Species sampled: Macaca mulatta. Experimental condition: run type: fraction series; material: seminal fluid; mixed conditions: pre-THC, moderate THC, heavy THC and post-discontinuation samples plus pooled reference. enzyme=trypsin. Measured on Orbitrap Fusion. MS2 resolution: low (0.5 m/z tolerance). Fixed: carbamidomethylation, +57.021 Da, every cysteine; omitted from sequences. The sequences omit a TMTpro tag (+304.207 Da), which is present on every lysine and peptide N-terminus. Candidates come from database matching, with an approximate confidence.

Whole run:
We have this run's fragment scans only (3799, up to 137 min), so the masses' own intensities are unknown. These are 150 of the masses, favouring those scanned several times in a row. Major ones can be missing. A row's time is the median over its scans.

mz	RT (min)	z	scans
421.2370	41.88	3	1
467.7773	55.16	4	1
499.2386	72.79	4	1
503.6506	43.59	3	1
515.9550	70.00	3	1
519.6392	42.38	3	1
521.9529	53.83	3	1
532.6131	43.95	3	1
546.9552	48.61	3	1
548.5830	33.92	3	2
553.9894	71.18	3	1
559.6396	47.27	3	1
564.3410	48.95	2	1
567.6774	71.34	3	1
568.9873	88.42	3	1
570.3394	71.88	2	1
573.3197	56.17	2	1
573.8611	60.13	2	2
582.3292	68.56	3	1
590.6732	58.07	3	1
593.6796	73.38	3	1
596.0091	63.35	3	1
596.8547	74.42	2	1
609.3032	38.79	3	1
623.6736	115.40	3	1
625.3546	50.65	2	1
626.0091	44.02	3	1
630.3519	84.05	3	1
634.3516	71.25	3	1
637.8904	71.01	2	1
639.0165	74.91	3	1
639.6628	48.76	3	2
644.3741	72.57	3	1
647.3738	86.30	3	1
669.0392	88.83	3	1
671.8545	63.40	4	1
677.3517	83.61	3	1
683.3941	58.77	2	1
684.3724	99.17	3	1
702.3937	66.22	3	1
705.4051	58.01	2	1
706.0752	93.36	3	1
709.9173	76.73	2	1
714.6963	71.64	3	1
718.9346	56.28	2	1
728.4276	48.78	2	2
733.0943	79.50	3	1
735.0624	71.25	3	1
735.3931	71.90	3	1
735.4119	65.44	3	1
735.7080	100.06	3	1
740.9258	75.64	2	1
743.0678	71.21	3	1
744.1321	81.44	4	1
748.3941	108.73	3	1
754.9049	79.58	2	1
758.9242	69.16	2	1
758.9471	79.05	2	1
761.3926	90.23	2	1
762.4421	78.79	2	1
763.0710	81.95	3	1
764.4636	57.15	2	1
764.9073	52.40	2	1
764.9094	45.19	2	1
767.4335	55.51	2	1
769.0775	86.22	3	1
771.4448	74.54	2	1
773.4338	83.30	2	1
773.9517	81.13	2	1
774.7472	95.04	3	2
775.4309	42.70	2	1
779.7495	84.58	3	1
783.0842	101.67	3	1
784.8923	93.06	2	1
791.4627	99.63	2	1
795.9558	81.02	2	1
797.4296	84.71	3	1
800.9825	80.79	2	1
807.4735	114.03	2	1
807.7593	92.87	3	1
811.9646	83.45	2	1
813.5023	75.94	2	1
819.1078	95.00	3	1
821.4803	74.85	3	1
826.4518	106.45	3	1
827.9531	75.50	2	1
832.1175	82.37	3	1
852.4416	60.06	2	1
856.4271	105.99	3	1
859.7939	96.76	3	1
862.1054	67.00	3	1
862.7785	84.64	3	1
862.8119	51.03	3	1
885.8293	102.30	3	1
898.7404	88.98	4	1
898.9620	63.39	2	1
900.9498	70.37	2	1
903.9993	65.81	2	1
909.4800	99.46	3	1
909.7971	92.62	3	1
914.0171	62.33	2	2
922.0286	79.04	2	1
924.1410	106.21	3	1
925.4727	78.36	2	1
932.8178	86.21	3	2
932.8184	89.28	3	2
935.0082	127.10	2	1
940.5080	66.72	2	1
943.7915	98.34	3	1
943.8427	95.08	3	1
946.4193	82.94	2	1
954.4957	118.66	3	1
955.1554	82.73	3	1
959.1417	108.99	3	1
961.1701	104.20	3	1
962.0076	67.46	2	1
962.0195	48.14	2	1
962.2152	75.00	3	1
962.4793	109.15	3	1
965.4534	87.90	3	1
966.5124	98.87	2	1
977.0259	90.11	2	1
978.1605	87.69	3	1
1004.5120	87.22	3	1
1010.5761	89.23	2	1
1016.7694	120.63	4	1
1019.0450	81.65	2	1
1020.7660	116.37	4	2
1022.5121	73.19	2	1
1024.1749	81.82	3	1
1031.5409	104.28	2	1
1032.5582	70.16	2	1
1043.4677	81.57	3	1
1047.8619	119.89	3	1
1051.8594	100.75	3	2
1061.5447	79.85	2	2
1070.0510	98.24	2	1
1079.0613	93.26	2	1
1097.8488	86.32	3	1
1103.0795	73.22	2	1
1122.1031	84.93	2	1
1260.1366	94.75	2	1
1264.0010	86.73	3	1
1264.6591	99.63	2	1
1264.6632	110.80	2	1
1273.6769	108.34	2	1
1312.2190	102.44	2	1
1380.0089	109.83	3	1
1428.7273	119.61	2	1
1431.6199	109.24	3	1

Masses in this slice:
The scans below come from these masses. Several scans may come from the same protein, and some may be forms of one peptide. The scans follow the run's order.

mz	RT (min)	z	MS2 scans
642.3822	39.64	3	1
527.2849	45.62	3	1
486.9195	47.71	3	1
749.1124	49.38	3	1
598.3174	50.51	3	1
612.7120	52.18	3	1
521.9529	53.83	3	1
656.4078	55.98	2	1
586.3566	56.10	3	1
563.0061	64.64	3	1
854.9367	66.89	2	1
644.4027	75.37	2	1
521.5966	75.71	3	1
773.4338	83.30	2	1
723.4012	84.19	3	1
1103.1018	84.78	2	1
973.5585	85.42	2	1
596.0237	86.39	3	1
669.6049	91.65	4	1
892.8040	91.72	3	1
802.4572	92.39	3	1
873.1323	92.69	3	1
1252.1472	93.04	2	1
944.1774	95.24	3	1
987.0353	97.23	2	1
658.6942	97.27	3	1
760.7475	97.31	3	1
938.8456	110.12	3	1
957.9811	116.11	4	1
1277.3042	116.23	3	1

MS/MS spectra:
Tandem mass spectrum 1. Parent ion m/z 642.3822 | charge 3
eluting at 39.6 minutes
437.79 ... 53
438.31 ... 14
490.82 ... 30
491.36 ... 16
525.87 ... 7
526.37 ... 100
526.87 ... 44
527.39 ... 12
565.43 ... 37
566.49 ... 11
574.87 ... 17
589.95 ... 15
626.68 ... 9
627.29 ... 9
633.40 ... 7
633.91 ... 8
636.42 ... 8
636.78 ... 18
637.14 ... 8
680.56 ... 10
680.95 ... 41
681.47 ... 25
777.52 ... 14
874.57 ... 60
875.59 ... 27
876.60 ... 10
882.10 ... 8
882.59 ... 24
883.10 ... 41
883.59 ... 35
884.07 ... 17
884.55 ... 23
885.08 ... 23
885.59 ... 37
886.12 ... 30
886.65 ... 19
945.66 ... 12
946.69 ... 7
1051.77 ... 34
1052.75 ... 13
ID: KNEAPPDNK
Confidence: 0.99
Other possibilities: nothing close
Source protein: Choline transporter-like protein (SLC44A4, F7EZR6)
What each peak is: 437.79 = y5^2, 490.82 = b3^2, 526.37 = b4^2, 565.43 = y2, 566.49 = y2 13C, 574.87 = b5^2, 636.78 = prec-H2O^3, 680.56 = y3, 680.95 = b7^2, 777.52 = y4, 874.57 = y5, 875.59 = y5 13C, 945.66 = y6, 946.69 = y6 13C, 1051.77 = b4, 1052.75 = b4 13C

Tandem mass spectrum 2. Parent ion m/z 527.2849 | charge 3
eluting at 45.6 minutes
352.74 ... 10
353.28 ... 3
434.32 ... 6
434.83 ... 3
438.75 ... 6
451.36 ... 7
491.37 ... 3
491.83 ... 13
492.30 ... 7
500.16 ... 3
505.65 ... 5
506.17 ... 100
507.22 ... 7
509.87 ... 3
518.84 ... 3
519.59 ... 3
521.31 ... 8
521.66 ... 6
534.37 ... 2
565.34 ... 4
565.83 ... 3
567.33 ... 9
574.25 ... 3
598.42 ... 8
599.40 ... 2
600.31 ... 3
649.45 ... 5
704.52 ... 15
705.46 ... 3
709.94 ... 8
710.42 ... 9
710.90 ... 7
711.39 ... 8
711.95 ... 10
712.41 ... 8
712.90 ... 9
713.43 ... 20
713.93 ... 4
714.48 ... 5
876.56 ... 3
ID: VYHYDM[Oxidation]K
Confidence: 0.99
Other possibilities: nothing close
Source protein: Vanin 2 (VNN2, A0A5F7ZPM4)
What each peak is: 352.74 = b3^2, 438.75 = y4^2, 451.36 = y1, 491.83 = b5^2, 521.31 = prec-H2O^3, 565.34 = b6^2, 567.33 = b2, 598.42 = y2, 599.40 = y2 13C, 704.52 = b3, 705.46 = b3 13C, 713.43 = y3, 876.56 = y4

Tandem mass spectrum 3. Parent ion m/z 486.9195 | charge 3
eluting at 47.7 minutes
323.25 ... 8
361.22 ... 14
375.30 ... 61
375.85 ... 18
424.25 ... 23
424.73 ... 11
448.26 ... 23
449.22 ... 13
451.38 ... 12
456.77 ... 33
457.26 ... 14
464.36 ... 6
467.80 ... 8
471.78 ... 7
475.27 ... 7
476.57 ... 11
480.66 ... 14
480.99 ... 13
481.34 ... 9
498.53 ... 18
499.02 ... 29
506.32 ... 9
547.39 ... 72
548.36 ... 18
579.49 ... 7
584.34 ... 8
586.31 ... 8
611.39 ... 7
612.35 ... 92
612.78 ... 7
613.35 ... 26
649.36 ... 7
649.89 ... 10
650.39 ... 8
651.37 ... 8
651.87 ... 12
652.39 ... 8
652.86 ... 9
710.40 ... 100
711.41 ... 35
ID: SGYHYVCLR
Confidence: 0.99
Other possibilities: nothing close
Source protein: 1-phosphatidylinositol 4,5-bisphosphate phosphodiesterase (EGK_06064, G7NCJ0)
What each peak is: 375.30 = b4^2, 424.25 = y6^2, 448.26 = y3, 456.77 = b5^2, 480.99 = prec-H2O^3, 547.39 = y4, 548.36 = y4 13C, 584.34 = a3, 586.31 = b7^2, 612.35 = b3, 710.40 = y5, 711.41 = y5 13C

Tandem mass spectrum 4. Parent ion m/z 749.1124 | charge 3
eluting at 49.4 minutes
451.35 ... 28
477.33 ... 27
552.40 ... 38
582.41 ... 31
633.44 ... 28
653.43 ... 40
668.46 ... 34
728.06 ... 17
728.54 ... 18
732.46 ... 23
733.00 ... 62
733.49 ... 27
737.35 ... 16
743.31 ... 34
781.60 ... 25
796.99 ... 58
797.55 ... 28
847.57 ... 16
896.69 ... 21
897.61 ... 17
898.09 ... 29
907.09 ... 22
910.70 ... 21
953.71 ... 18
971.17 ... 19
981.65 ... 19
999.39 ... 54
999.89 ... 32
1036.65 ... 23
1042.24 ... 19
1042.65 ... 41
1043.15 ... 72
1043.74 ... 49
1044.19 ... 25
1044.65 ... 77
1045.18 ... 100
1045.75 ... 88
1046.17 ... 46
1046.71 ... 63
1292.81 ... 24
ID: ESKPLTAEQTTK
Confidence: 0.99
Other possibilities: nothing close
Source protein: Fibronectin (FN1, G7N8U7)
What each peak is: 451.35 = y1, 477.33 = b3^2, 552.40 = y2, 582.41 = b5^2, 653.43 = y3, 668.46 = b7^2, 733.00 = b8^2, 743.31 = prec-H2O^3, 781.60 = y4, 796.99 = b9^2, 847.57 = b10^2, 910.70 = y5, 953.71 = b3, 981.65 = y6, 1292.81 = y9

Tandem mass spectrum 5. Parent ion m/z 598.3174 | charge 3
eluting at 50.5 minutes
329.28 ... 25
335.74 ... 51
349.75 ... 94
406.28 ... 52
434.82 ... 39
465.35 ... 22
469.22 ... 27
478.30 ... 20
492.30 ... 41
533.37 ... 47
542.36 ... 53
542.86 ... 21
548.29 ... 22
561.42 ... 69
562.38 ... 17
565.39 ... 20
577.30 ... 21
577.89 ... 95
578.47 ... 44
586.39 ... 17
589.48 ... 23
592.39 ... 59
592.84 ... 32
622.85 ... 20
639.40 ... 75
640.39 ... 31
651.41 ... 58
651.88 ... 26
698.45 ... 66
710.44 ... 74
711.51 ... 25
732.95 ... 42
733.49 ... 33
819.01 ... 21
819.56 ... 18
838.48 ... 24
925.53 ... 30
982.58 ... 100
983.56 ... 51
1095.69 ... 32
ID: QAGHLGSQAFYPGR
Confidence: 0.99
Other possibilities: nothing close
Source protein: Phospholipid scramblase (PLSCR2, F6WSN3)
What each peak is: 329.28 = y3, 349.75 = b4^2, 406.28 = b5^2, 434.82 = b6^2, 478.30 = b7^2, 492.30 = y4, 533.37 = a3, 542.36 = b8^2, 548.29 = y10^2, 561.42 = b3, 562.38 = b3 13C, 577.89 = b9^2, 592.39 = prec-H2O^3, 639.40 = y5, 640.39 = y5 13C, 651.41 = b10^2, 698.45 = b4, 710.44 = y6, 711.51 = y6 13C, 732.95 = b11^2, 838.48 = y7, 925.53 = y8, 982.58 = y9, 983.56 = y9 13C, 1095.69 = y10

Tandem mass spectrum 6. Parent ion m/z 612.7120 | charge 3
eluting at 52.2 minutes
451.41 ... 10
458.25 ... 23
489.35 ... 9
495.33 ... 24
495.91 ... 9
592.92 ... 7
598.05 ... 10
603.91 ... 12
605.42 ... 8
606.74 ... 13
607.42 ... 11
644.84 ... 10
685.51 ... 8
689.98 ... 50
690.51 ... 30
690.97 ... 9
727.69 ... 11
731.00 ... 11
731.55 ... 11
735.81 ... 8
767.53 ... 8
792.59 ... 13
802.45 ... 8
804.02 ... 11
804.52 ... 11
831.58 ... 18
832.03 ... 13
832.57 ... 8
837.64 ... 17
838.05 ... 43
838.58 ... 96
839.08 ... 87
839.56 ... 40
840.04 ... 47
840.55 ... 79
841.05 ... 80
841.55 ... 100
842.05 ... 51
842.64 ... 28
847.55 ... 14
ID: AIQTEVKPSVR
Confidence: 0.90
Other possibilities: nothing close
Source protein: Endothelial lipase (LIPG, F6QUF1)
What each peak is: 458.25 = y4, 489.35 = b2, 495.33 = y6^2, 689.98 = b7^2, 731.00 = y10^2, 831.58 = b10^2, 847.55 = b5

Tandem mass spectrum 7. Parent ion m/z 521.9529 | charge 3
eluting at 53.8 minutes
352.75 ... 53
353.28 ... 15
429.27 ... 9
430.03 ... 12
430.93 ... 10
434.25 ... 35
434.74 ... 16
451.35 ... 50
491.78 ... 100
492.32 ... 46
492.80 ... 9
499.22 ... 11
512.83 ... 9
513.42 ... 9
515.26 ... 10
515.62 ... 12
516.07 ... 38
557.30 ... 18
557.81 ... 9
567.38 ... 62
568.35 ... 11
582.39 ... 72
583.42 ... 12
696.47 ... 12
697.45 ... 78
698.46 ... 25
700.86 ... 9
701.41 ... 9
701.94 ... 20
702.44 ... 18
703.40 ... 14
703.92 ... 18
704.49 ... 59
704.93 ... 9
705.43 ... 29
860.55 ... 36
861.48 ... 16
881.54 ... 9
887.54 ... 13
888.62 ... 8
Compared with scan 2, the neutral mass is about 16.00 Da lighter. Recurring here: scan 2's b2, b3, b3^2, b5^2 and y1. Moved by the same mass, divided by the ion's charge: that scan's b6^2 to 557.30, y2 to 582.39, y3 to 697.45, y4 to 860.55.
ID: VYHYDMK
Confidence: 0.99
Other possibilities: nothing close
Source protein: Vanin 2 (VNN2, A0A5F7ZPM4)
What each peak is: 352.75 = b3^2, 434.25 = b4^2, 451.35 = y1, 491.78 = b5^2, 499.22 = y5^2, 516.07 = prec-H2O^3, 557.30 = b6^2, 567.38 = b2, 568.35 = b2 13C, 582.39 = y2, 583.42 = y2 13C, 697.45 = y3, 698.46 = y3 13C, 704.49 = b3, 860.55 = y4, 861.48 = y4 13C

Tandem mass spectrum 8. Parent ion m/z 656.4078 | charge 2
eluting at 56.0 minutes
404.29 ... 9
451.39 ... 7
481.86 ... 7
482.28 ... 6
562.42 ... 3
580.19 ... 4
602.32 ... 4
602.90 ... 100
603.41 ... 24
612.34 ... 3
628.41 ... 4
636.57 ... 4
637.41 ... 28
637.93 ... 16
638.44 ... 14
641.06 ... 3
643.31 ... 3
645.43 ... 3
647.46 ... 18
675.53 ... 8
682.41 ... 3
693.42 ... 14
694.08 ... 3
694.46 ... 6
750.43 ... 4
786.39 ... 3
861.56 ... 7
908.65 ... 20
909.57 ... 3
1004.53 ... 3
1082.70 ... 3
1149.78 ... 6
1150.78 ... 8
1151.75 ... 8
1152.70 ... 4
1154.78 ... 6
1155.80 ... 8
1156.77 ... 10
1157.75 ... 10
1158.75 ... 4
ID: VGTLGEK
Confidence: 0.99
Other possibilities: nothing close
Source protein: Chromosome 20 C16orf89 homolog (C20H16orf89, A0A5F7Z7T4)
What each peak is: 404.29 = b1, 451.39 = y1, 637.41 = y3, 675.53 = b4, 750.43 = y4, 861.56 = b6, 908.65 = y6, 909.57 = y6 13C

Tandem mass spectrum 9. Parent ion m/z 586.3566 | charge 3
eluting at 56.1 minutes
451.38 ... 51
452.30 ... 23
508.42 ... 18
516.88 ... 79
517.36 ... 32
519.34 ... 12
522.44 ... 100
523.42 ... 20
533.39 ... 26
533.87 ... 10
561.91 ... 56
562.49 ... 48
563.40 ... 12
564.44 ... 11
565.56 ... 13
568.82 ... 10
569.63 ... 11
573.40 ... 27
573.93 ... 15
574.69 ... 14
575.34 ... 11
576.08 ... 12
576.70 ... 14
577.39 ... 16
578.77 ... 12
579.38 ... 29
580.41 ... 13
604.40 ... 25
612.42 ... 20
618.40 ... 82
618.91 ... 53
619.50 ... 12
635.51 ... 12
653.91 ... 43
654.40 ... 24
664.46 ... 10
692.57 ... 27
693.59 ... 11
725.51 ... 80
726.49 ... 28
ID: HAVLPDQGIAK
Confidence: 0.99
Other possibilities: nothing close
Source protein: IGBP1 family member C (H9H5J9)
What each peak is: 451.38 = y1, 516.88 = y7^2, 522.44 = y2, 523.42 = y2 13C, 533.39 = b7^2, 561.91 = b8^2, 573.40 = y8^2, 612.42 = b3, 618.40 = b9^2, 635.51 = y3, 653.91 = b10^2, 692.57 = y4, 693.59 = y4 13C, 725.51 = b4, 726.49 = b4 13C

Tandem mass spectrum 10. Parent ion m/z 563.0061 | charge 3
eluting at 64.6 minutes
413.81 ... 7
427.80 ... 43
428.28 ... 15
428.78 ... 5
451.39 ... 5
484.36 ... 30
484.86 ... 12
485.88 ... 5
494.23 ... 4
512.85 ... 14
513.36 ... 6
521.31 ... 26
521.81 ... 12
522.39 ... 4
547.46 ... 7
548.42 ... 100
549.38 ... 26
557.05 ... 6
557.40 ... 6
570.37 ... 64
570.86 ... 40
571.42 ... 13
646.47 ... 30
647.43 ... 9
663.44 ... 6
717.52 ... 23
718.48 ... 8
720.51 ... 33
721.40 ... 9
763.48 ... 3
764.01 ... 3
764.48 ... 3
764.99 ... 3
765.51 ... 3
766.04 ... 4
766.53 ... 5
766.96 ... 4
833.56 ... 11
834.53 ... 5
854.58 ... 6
ID: VLEAHLGDPK
Confidence: 0.99
Other possibilities: nothing close
Source protein: Membrane-bound transcription factor site-1 protease (MBTPS1, G7NPE6)
What each peak is: 427.80 = b5^2, 451.39 = y1, 484.36 = b6^2, 521.31 = y7^2, 548.42 = y2, 549.38 = y2 13C, 570.37 = b8^2, 646.47 = b3, 647.43 = b3 13C, 663.44 = y3, 717.52 = b4, 718.48 = b4 13C, 720.51 = y4, 721.40 = y4 13C, 833.56 = y5, 834.53 = y5 13C, 854.58 = b5

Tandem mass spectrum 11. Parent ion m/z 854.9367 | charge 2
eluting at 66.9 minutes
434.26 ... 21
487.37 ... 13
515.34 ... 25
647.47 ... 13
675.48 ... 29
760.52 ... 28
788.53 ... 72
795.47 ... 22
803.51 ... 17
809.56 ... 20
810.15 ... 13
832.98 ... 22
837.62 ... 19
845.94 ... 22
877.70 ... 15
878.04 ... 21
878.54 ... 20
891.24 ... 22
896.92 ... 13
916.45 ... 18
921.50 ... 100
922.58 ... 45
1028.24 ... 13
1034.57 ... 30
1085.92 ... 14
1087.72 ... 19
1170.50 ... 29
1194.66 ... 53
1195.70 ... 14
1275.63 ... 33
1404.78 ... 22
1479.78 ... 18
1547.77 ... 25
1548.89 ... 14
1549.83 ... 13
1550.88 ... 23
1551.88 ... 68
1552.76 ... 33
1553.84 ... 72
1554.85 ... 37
ID: PICLPCTEGTTR
Confidence: 0.80
Other possibilities: nothing close
Source protein: Complement C2 (C2, F6YJW2), if the peptide is right
What each peak is: 434.26 = y4, 487.37 = a2, 515.34 = b2, 647.47 = a3, 675.48 = b3, 760.52 = a4, 788.53 = b4, 845.94 = prec-H2O^2, 921.50 = y8, 922.58 = y8 13C, 1034.57 = y9, 1194.66 = y10, 1195.70 = y10 13C, 1275.63 = b8

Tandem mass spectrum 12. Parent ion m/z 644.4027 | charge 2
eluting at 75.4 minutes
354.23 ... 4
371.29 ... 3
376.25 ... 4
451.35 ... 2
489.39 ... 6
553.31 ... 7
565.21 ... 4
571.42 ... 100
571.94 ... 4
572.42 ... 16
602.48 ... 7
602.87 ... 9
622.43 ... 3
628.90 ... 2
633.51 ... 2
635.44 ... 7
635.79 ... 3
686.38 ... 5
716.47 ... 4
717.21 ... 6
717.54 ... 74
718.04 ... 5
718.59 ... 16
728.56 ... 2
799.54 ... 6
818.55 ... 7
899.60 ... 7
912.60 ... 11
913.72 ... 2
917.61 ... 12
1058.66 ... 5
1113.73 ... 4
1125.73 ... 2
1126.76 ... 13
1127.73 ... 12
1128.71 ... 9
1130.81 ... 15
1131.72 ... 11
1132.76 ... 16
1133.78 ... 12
ID: ALLDTVPVR
Confidence: 0.99
Other possibilities: nothing close
Source protein: Phospholipid transfer protein (PLTP, F6RAY8)
What each peak is: 354.23 = y3-NH3, 371.29 = y3, 376.25 = b1, 489.39 = b2, 553.31 = y5-H2O, 571.42 = y5, 602.48 = b3, 635.44 = prec-H2O^2, 686.38 = y6, 717.54 = b4, 799.54 = y7, 818.55 = b5, 899.60 = b6-H2O, 912.60 = y8, 913.72 = y8 13C, 917.61 = b6, 1113.73 = b8

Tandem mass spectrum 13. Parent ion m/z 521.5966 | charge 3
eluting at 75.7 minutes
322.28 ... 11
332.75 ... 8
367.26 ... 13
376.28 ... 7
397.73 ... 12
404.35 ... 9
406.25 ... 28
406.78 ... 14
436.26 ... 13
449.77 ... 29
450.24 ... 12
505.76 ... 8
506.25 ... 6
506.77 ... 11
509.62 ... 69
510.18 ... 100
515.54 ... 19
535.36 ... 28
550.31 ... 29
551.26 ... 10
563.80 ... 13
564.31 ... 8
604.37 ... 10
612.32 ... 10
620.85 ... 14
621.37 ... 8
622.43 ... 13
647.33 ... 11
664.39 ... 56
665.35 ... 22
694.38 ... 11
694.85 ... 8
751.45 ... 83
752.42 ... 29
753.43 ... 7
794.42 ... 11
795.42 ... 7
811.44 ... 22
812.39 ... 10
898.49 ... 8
ID: M[Oxidation]VALYDYDPR
Confidence: 0.25
Other possibilities: nothing close
Source protein: RIMS-binding protein 2 (RIMBP2, A0A1D5QYZ2), if the peptide is right
What each peak is: 449.77 = b5^2, 506.77 = y8^2, 550.31 = y4, 604.37 = b3-H2O, 622.43 = b3, 694.85 = b9^2, 898.49 = b5

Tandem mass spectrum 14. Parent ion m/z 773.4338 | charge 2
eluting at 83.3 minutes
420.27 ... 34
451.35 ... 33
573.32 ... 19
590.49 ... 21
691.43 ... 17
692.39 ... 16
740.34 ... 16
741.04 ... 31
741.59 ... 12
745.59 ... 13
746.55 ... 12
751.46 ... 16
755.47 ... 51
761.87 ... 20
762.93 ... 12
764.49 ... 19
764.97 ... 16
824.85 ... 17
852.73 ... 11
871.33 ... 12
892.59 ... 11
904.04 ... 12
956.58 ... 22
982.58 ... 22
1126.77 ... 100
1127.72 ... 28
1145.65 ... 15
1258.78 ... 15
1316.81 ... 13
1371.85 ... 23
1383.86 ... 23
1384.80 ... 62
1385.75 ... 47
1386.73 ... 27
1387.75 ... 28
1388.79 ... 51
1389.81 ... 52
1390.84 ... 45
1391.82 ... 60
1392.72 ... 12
ID: DGLTYQYLIR
Confidence: 0.99
Other possibilities: nothing close
Source protein: Afamin (AFM, A0A5F7ZHW4)
What each peak is: 420.27 = b1, 590.49 = b3, 691.43 = b4, 764.49 = prec-H2O^2, 956.58 = y7, 982.58 = b6, 1126.77 = y9, 1127.72 = y9 13C, 1145.65 = b7, 1258.78 = b8, 1371.85 = b9

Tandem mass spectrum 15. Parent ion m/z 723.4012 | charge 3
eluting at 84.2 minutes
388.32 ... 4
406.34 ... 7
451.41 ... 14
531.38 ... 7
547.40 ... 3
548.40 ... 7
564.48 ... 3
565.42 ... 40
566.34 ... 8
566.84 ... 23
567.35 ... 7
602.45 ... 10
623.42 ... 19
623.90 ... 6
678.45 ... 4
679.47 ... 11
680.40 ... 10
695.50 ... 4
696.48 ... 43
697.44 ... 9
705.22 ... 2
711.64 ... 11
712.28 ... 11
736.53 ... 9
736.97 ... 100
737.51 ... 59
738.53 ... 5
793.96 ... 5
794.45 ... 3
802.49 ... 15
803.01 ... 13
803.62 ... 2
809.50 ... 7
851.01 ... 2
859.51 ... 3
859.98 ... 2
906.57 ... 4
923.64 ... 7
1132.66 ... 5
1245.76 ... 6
ID: TPVSQEDALNLMNK
Confidence: 0.99
Other possibilities: nothing close
Source protein: Vanin 2 (VNN2, A0A5F7ZPM4)
What each peak is: 406.34 = b1, 451.41 = y1, 531.38 = b7^2, 547.40 = y2-H2O, 548.40 = y2-NH3, 565.42 = y2, 566.34 = y2 13C, 566.84 = b8^2, 602.45 = b3, 623.42 = b9^2, 678.45 = y3-H2O, 679.47 = y3-NH3, 696.48 = y3, 697.44 = y3 13C, 736.97 = b11^2, 802.49 = b12^2, 809.50 = y4, 859.51 = b13^2, 906.57 = y5-NH3, 923.64 = y5, 1132.66 = b8, 1245.76 = b9

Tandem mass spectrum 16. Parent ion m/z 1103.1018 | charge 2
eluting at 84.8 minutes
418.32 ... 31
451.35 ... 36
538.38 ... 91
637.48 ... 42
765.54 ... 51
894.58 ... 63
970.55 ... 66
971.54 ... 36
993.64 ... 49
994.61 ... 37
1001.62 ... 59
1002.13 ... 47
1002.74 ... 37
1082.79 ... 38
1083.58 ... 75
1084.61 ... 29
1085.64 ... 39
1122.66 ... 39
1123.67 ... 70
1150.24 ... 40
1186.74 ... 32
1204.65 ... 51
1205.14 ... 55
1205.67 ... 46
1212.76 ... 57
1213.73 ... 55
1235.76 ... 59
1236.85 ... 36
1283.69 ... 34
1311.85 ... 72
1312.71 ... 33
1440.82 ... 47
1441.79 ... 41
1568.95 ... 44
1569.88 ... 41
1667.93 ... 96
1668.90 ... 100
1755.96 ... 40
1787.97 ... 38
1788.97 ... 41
ID: LQCTYIEVEQVSK
Confidence: 0.99
Other possibilities: nothing close
Source protein: Secernin-2 (SCRN2, F6VNV1)
What each peak is: 418.32 = b1, 451.35 = y1, 538.38 = y2, 637.48 = y3, 765.54 = y4, 894.58 = y5, 970.55 = b5, 971.54 = b5 13C, 993.64 = y6, 994.61 = y6 13C, 1083.58 = b6, 1084.61 = b6 13C, 1122.66 = y7, 1212.76 = b7, 1213.73 = b7 13C, 1235.76 = y8, 1236.85 = y8 13C, 1311.85 = b8, 1312.71 = b8 13C, 1440.82 = b9, 1441.79 = b9 13C, 1568.95 = b10, 1569.88 = b10 13C, 1667.93 = b11, 1668.90 = b11 13C, 1787.97 = y12, 1788.97 = y12 13C

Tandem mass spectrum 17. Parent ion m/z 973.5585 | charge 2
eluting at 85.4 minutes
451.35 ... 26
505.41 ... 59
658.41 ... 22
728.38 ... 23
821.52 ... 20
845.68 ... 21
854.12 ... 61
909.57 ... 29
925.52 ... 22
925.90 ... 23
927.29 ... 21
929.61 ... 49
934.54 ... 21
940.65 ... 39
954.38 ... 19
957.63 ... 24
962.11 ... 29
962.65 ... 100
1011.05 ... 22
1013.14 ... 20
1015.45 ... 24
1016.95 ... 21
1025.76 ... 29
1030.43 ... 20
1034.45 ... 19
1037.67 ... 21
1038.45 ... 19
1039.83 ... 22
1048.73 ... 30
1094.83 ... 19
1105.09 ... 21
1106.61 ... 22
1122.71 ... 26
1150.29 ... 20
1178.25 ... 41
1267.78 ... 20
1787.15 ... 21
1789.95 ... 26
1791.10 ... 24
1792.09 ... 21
ID: TNLYISEAEGLK
Confidence: 0.90
Other possibilities: nothing close
Source protein: Sortilin-related receptor (SORL1, A0A1D5R0E5)
What each peak is: 451.35 = y1, 821.52 = y5, 909.57 = b5, 1037.67 = y7

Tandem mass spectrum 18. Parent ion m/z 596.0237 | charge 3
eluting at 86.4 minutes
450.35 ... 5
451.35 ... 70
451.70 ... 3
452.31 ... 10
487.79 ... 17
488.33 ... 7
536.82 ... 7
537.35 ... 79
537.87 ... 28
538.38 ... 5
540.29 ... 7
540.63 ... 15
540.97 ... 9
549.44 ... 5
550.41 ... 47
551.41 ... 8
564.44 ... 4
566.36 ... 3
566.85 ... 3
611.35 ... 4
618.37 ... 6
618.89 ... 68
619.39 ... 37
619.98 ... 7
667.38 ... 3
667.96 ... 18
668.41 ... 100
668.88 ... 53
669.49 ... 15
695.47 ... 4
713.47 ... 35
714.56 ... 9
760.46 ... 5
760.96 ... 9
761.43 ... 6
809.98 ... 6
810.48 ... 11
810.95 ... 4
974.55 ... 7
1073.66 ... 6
ID: IGGAIEEVYVK
Confidence: 0.90
Other possibilities: nothing close
Source protein: Complement component C8 beta chain (EGK_00817, G7MH97)
What each peak is: 451.35 = y1, 487.79 = b7^2, 537.35 = b8^2, 550.41 = y2, 551.41 = y2 13C, 618.89 = b9^2, 668.41 = b10^2, 695.47 = y3-H2O, 713.47 = y3, 714.56 = y3 13C, 974.55 = b7, 1073.66 = b8

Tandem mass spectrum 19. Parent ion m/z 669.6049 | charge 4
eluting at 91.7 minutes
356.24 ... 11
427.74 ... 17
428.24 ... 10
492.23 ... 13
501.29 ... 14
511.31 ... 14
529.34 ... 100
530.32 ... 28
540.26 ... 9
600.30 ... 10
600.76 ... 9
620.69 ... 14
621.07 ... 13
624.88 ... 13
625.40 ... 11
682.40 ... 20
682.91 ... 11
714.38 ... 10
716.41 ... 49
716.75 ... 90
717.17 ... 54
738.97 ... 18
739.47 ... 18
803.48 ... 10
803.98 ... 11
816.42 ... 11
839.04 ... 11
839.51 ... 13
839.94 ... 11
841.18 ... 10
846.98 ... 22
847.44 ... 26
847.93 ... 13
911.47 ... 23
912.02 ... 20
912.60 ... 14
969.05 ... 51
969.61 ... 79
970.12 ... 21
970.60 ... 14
ID: SHPLDESEIDKYLYAMR
Confidence: 0.99
Other possibilities: nothing close
Source protein: hexokinase (EGK_19775, G7N2A3)
What each peak is: 427.74 = b5^2, 492.23 = b6^2, 501.29 = a2, 511.31 = b2-H2O, 529.34 = b2, 530.32 = b2 13C, 540.26 = y4, 600.30 = b8^2, 624.88 = y7^2, 682.40 = y8^2, 714.38 = b10^2, 716.75 = y15^3, 738.97 = y9^2, 739.47 = b4, 803.48 = y10^2, 816.42 = y6, 847.44 = y11^2, 911.47 = y12^2, 969.05 = y13^2

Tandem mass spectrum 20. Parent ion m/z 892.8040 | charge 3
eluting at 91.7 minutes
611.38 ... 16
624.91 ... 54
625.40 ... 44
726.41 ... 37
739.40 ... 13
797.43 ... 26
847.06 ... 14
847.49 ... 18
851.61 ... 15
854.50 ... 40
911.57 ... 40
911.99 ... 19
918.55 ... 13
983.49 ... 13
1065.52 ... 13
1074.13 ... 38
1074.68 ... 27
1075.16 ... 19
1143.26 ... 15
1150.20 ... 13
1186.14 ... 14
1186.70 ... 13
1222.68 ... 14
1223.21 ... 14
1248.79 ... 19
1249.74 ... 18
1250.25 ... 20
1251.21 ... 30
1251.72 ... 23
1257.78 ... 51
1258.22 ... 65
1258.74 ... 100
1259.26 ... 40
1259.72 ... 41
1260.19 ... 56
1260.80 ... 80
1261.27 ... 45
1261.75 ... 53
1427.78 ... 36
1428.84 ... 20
ID: SHPLDESEIDKYLYAMR picked at isotope +1
Confidence: 0.90
Other possibilities: nothing close
Source protein: hexokinase (EGK_19775, G7N2A3)
What each peak is: 624.91 = y7^2, 739.40 = b4 or y9^2, 847.06 = y11^2, 854.50 = b5, 911.57 = y12^2, 983.49 = b6, 1074.13 = y15^2, 1150.20 = b14^2, 1248.79 = y7, 1249.74 = y7 13C, 1251.21 = b16^2, 1427.78 = b10, 1428.84 = b10 13C

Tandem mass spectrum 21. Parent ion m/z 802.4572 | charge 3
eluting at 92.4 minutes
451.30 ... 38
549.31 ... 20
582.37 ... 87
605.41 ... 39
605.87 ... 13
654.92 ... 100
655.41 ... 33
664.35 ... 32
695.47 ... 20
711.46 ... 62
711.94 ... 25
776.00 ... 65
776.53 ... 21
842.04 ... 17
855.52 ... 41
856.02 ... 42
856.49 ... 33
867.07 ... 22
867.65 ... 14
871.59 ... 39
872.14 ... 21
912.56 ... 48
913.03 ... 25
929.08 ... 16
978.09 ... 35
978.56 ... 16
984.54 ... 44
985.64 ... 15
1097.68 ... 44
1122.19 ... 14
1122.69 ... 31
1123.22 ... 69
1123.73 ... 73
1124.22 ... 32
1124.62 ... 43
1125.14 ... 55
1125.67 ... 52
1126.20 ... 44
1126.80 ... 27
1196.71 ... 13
ID: EDDKLVIECIMK
Confidence: 0.99
Other possibilities: nothing close
Source protein: Fatty acid binding protein 4 (FABP4, F7GLY0)
What each peak is: 451.30 = y1, 549.31 = b2 or y6^2, 582.37 = y2, 605.41 = b5^2, 654.92 = b6^2, 664.35 = b3, 695.47 = y3, 711.46 = b7^2, 776.00 = b8^2, 855.52 = y4, 856.02 = b9^2, 871.59 = y9^2, 912.56 = b10^2, 929.08 = y10^2, 978.09 = b11^2, 984.54 = y5, 985.64 = y5 13C, 1097.68 = y6, 1196.71 = y7

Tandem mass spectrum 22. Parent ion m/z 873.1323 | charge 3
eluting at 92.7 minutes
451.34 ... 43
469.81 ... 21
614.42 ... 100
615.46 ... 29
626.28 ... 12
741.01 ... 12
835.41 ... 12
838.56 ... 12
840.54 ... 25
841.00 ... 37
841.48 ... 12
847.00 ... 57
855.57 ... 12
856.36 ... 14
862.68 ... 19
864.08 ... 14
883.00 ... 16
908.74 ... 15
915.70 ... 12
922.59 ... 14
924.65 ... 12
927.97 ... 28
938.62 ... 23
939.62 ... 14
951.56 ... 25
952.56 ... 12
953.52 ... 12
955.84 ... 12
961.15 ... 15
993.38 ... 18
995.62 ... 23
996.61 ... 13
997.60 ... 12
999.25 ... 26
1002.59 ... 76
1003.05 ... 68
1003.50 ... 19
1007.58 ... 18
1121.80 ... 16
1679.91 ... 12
ID: CM[Oxidation]ILIGIDEEQGPQVYK
Confidence: 0.99
Other possibilities: nothing close
Source protein: Proteasome subunit alpha type (PSMA6, H9YZY1)
What each peak is: 451.34 = y1, 469.81 = y5^2, 614.42 = y2, 615.46 = y2 13C, 838.56 = b4, 840.54 = b12^2, 938.62 = y5, 939.62 = y5 13C, 951.56 = b5, 952.56 = b5 13C, 995.62 = y6, 996.61 = y6 13C, 1002.59 = b15^2, 1121.80 = b7, 1679.91 = b12

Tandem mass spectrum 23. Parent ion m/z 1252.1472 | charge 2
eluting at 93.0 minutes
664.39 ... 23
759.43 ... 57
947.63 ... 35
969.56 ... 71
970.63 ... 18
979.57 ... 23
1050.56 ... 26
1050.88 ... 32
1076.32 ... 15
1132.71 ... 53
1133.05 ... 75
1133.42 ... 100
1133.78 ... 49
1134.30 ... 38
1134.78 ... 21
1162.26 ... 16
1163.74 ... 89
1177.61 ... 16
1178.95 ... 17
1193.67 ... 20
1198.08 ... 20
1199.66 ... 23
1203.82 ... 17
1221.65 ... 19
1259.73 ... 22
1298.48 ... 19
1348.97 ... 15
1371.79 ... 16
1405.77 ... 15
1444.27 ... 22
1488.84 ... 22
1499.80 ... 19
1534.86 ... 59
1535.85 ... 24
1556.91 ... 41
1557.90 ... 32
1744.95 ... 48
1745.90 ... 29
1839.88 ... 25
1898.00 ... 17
ID: LCLQQGQLCEPLPSLAESR
Confidence: 0.90
Other possibilities: nothing close
Source protein: Nicotinate phosphoribosyltransferase (NAPRT, F7GRT0)
What each peak is: 759.43 = y7, 947.63 = b5, 969.56 = y9, 970.63 = y9 13C, 1132.71 = b7, 1371.79 = y12, 1405.77 = b9, 1499.80 = y13, 1534.86 = b10, 1535.85 = b10 13C, 1556.91 = y14, 1557.90 = y14 13C, 1744.95 = b12, 1745.90 = b12 13C

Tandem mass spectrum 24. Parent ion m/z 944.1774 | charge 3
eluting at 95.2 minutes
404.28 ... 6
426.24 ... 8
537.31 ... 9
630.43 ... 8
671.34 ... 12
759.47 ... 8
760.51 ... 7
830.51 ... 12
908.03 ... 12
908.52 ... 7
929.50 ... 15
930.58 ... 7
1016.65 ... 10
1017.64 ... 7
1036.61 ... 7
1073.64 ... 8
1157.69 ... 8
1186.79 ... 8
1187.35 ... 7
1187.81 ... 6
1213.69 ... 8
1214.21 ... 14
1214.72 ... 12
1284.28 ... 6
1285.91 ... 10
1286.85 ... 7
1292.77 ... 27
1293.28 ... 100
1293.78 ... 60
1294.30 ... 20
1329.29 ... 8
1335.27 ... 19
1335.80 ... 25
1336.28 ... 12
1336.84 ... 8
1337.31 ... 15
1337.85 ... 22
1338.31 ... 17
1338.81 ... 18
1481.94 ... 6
ID: not identified

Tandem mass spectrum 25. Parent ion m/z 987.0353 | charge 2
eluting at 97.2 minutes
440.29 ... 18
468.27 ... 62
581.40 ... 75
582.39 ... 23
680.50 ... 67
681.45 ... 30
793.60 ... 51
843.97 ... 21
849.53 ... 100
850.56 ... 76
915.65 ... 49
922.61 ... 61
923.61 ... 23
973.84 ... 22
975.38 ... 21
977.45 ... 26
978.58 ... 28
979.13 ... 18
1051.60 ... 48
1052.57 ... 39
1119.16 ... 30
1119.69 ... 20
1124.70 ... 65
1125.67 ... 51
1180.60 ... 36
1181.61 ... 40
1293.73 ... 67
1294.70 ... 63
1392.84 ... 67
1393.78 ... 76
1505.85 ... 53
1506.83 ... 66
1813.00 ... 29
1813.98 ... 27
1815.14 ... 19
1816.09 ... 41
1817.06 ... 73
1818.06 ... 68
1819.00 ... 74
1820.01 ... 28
ID: YIVLESDFTNNVVR
Confidence: 0.90
Other possibilities: nothing close
Source protein: protein-lysine 6-oxidase (LOXL1, F6Q5T0)
What each peak is: 440.29 = a1, 468.27 = b1, 581.40 = b2, 582.39 = b2 13C, 680.50 = b3, 681.45 = b3 13C, 793.60 = b4, 849.53 = y7, 922.61 = b5, 923.61 = b5 13C, 1051.60 = y9, 1052.57 = y9 13C, 1124.70 = b7, 1125.67 = b7 13C, 1180.60 = y10, 1293.73 = y11, 1294.70 = y11 13C, 1392.84 = y12, 1505.85 = y13

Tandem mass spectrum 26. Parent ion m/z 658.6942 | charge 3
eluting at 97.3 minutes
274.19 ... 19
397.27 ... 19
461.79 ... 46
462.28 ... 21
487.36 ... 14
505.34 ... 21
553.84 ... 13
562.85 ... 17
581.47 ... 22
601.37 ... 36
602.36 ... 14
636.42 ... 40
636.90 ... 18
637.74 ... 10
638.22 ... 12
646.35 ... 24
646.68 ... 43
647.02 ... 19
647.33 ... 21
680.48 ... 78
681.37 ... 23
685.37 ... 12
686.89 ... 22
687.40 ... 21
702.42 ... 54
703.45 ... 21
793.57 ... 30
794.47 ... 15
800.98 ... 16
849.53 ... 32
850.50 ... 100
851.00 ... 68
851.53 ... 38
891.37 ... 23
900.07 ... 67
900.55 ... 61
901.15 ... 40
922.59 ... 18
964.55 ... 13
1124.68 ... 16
ID: YIVLESDFTNNVVR picked at isotope +1
Confidence: 0.99
Other possibilities: nothing close
Source protein: protein-lysine 6-oxidase (LOXL1, F6Q5T0)
What each peak is: 274.19 = y2, 397.27 = b4^2, 461.79 = b5^2, 487.36 = y4, 505.34 = b6^2, 553.84 = b7-H2O^2, 562.85 = b7^2, 581.47 = b2, 601.37 = y5, 602.36 = y5 13C, 636.42 = b8^2, 680.48 = b3, 681.37 = b3 13C, 685.37 = y6-NH3, 686.89 = b9^2, 702.42 = y6, 703.45 = y6 13C, 793.57 = b4, 794.47 = b4 13C, 800.98 = b11^2, 849.53 = y7, 850.50 = b12^2, 900.07 = b13^2, 922.59 = b5, 964.55 = y8, 1124.68 = b7

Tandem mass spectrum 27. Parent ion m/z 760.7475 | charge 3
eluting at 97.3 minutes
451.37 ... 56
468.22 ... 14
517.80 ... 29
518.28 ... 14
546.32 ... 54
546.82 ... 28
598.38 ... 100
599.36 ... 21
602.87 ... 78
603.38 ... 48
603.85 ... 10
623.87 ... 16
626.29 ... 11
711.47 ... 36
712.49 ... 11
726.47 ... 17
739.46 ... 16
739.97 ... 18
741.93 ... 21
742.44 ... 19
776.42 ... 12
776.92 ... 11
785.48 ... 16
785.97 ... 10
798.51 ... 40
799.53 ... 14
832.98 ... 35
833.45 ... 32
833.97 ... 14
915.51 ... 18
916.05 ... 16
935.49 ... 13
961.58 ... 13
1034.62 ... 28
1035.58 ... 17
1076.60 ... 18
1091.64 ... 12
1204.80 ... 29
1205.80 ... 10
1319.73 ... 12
ID: SSVDELVGIDYSLM[Oxidation]K
Confidence: 0.99
Other possibilities: nothing close
Source protein: Phospholipid transfer protein (PLTP, F6RAY8)
What each peak is: 451.37 = y1, 517.80 = b7^2, 546.32 = b8^2, 598.38 = y2, 599.36 = y2 13C, 602.87 = b9^2, 623.87 = y8^2, 711.47 = y3, 712.49 = y3 13C, 741.93 = b11^2, 776.42 = b12-H2O^2, 785.48 = b12^2 or y11-H2O^2, 798.51 = y4, 799.53 = y4 13C, 832.98 = b13-H2O^2, 915.51 = b14^2, 935.49 = b6, 961.58 = y5, 1034.62 = b7, 1035.58 = b7 13C, 1076.60 = y6, 1091.64 = b8, 1204.80 = b9, 1205.80 = b9 13C, 1319.73 = b10

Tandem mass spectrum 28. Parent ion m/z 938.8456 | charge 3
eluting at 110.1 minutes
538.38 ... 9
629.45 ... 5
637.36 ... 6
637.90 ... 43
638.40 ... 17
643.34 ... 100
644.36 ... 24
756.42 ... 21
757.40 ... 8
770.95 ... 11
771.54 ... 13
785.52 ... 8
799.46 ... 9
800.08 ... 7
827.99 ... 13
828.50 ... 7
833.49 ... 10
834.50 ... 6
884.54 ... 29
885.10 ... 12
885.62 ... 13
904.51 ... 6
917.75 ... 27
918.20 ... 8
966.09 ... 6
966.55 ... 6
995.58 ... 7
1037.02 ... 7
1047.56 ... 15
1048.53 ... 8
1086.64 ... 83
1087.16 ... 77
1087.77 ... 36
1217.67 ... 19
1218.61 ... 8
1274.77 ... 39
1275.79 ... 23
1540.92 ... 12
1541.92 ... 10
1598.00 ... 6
ID: QETAVVENVPILGLYQIPAEGGGR
Confidence: 0.90
Other possibilities: nothing close
Source protein: Membrane-bound transcription factor site-1 protease (MBTPS1, G7NPE6)
What each peak is: 637.90 = b9^2, 643.34 = y7, 644.36 = y7 13C, 756.42 = y8, 757.40 = y8 13C, 770.95 = y15^2, 799.46 = b12^2, 827.99 = b13^2, 833.49 = b5, 834.50 = b5 13C, 884.54 = y9, 904.51 = a6, 966.09 = b15^2, 1047.56 = y10, 1048.53 = y10 13C, 1086.64 = b17^2, 1217.67 = y12, 1218.61 = y12 13C, 1274.77 = b9, 1275.79 = b9 13C, 1540.92 = y15, 1541.92 = y15 13C, 1598.00 = b12

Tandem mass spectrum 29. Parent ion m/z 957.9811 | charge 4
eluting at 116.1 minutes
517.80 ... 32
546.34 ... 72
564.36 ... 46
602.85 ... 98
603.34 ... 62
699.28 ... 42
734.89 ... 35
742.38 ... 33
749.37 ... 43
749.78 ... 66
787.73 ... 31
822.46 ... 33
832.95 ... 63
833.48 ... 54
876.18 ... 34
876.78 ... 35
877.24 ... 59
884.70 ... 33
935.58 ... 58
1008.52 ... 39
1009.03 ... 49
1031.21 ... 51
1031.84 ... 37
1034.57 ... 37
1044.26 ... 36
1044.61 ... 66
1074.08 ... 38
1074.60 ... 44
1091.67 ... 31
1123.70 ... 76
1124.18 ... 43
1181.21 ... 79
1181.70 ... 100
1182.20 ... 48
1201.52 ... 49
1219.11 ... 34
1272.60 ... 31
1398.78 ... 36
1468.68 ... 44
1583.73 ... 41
Relative to scan 27, the neutral mass is about 1548.67 Da heavier. Recurring here: scan 27's b6, b7 and b8.
ID: SSVDELVGIDYSLMKDPVASTSNLDM[Oxidation]DFR
Confidence: 0.90
Other possibilities: nothing close
Source protein: Phospholipid transfer protein (PLTP, F6RAY8)
What each peak is: 699.28 = y5, 734.89 = y13^2, 822.46 = b5, 935.58 = b6, 1008.52 = y15^2, 1034.57 = b7, 1074.08 = y16^2, 1091.67 = b8, 1123.70 = b15^2, 1181.21 = b16^2, 1201.52 = y10, 1272.60 = y11, 1468.68 = y13, 1583.73 = y14

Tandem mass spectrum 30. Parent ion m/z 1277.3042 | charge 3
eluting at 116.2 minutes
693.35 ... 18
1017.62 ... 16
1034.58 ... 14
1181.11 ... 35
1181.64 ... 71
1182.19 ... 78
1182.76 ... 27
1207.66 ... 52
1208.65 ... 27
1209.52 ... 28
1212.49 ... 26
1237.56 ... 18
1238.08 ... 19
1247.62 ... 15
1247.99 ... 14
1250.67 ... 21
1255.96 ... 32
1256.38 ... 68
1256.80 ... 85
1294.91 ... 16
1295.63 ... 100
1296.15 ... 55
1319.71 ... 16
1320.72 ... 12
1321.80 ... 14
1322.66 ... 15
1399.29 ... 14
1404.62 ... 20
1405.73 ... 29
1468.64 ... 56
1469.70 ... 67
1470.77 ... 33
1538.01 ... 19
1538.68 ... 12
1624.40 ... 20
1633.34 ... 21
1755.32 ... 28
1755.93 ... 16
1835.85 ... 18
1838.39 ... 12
ID: SSVDELVGIDYSLMKDPVASTSN[Deamidated]LDM[Oxidation]DFR
Confidence: 0.35
Other possibilities: nothing close
Source protein: Phospholipid transfer protein (PLTP, F6RAY8), if the peptide is right
What each peak is: 693.35 = b4, 1034.58 = b7, 1181.11 = b16^2, 1256.38 = y19^2, 1319.71 = b10, 1320.72 = b10 13C, 1469.70 = y13, 1470.77 = y13 13C, 1755.32 = b27^2

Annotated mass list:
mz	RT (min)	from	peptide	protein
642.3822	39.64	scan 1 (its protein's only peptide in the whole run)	KNEAPPDNK	SLC44A4 (rests on one peptide)
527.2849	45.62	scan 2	VYHYDM[Oxidation]K	VNN2
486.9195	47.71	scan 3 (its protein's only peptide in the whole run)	SGYHYVCLR	1-phosphatidylinositol 4,5-bisphosphate phosphodiesterase (G7NCJ0) (rests on one peptide)
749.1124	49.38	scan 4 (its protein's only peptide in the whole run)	ESKPLTAEQTTK	FN1 (rests on one peptide)
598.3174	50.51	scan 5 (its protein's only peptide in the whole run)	QAGHLGSQAFYPGR	PLSCR2 (rests on one peptide)
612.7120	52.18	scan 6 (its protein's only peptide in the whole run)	AIQTEVKPSVR	LIPG (rests on one peptide)
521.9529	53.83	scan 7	VYHYDMK	VNN2
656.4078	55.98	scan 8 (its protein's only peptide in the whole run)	VGTLGEK	C20H16orf89 (rests on one peptide)
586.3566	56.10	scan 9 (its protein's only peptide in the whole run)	HAVLPDQGIAK	IGBP1 family member C (H9H5J9) (rests on one peptide)
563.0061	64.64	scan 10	VLEAHLGDPK	MBTPS1
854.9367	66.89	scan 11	PICLPCTEGTTR (uncertain)	Complement C2 (F6YJW2), if the peptide is right
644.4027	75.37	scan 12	ALLDTVPVR	PLTP
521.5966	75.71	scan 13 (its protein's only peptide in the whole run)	M[Oxidation]VALYDYDPR (only a guess)	RIMBP2, if the peptide is right (rests on one peptide)
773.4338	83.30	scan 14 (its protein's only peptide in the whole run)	DGLTYQYLIR	AFM (rests on one peptide)
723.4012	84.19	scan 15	TPVSQEDALNLMNK	VNN2
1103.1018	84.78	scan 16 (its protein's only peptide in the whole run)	LQCTYIEVEQVSK	SCRN2 (rests on one peptide)
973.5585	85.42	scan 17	TNLYISEAEGLK	SORL1
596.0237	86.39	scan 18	IGGAIEEVYVK	Complement component C8 beta chain (G7MH97)
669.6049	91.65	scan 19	SHPLDESEIDKYLYAMR	hexokinase (G7N2A3)
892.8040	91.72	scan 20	SHPLDESEIDKYLYAMR picked at isotope +1	hexokinase (G7N2A3)
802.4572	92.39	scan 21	EDDKLVIECIMK	FABP4
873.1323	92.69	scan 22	CM[Oxidation]ILIGIDEEQGPQVYK	PSMA6
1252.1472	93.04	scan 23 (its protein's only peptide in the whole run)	LCLQQGQLCEPLPSLAESR	NAPRT (rests on one peptide)
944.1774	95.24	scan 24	unknown	-
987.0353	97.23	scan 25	YIVLESDFTNNVVR	LOXL1
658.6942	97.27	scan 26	YIVLESDFTNNVVR picked at isotope +1	LOXL1
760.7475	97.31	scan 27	SSVDELVGIDYSLM[Oxidation]K	PLTP
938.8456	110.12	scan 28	QETAVVENVPILGLYQIPAEGGGR	MBTPS1
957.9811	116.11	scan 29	SSVDELVGIDYSLMKDPVASTSNLDM[Oxidation]DFR	PLTP
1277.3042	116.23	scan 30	SSVDELVGIDYSLMKDPVASTSN[Deamidated]LDM[Oxidation]DFR (only a guess)	PLTP, if the peptide is right

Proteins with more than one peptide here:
- Scans 2, 7 and 15: 2 peptides of Vanin 2 (VNN2, A0A5F7ZPM4). These scans cover residues 43-56 and 287-293 of its 520 residues.
- Scans 10 and 28: 2 peptides of Membrane-bound transcription factor site-1 protease (MBTPS1, G7NPE6). These scans cover residues 819-842 and 913-922 of its 1054 residues.
- Scans 12, 27 and 29: 3 peptides of Phospholipid transfer protein (PLTP, F6RAY8). These scans cover residues 218-255 of its 516 residues. Scan 30 may belong here too.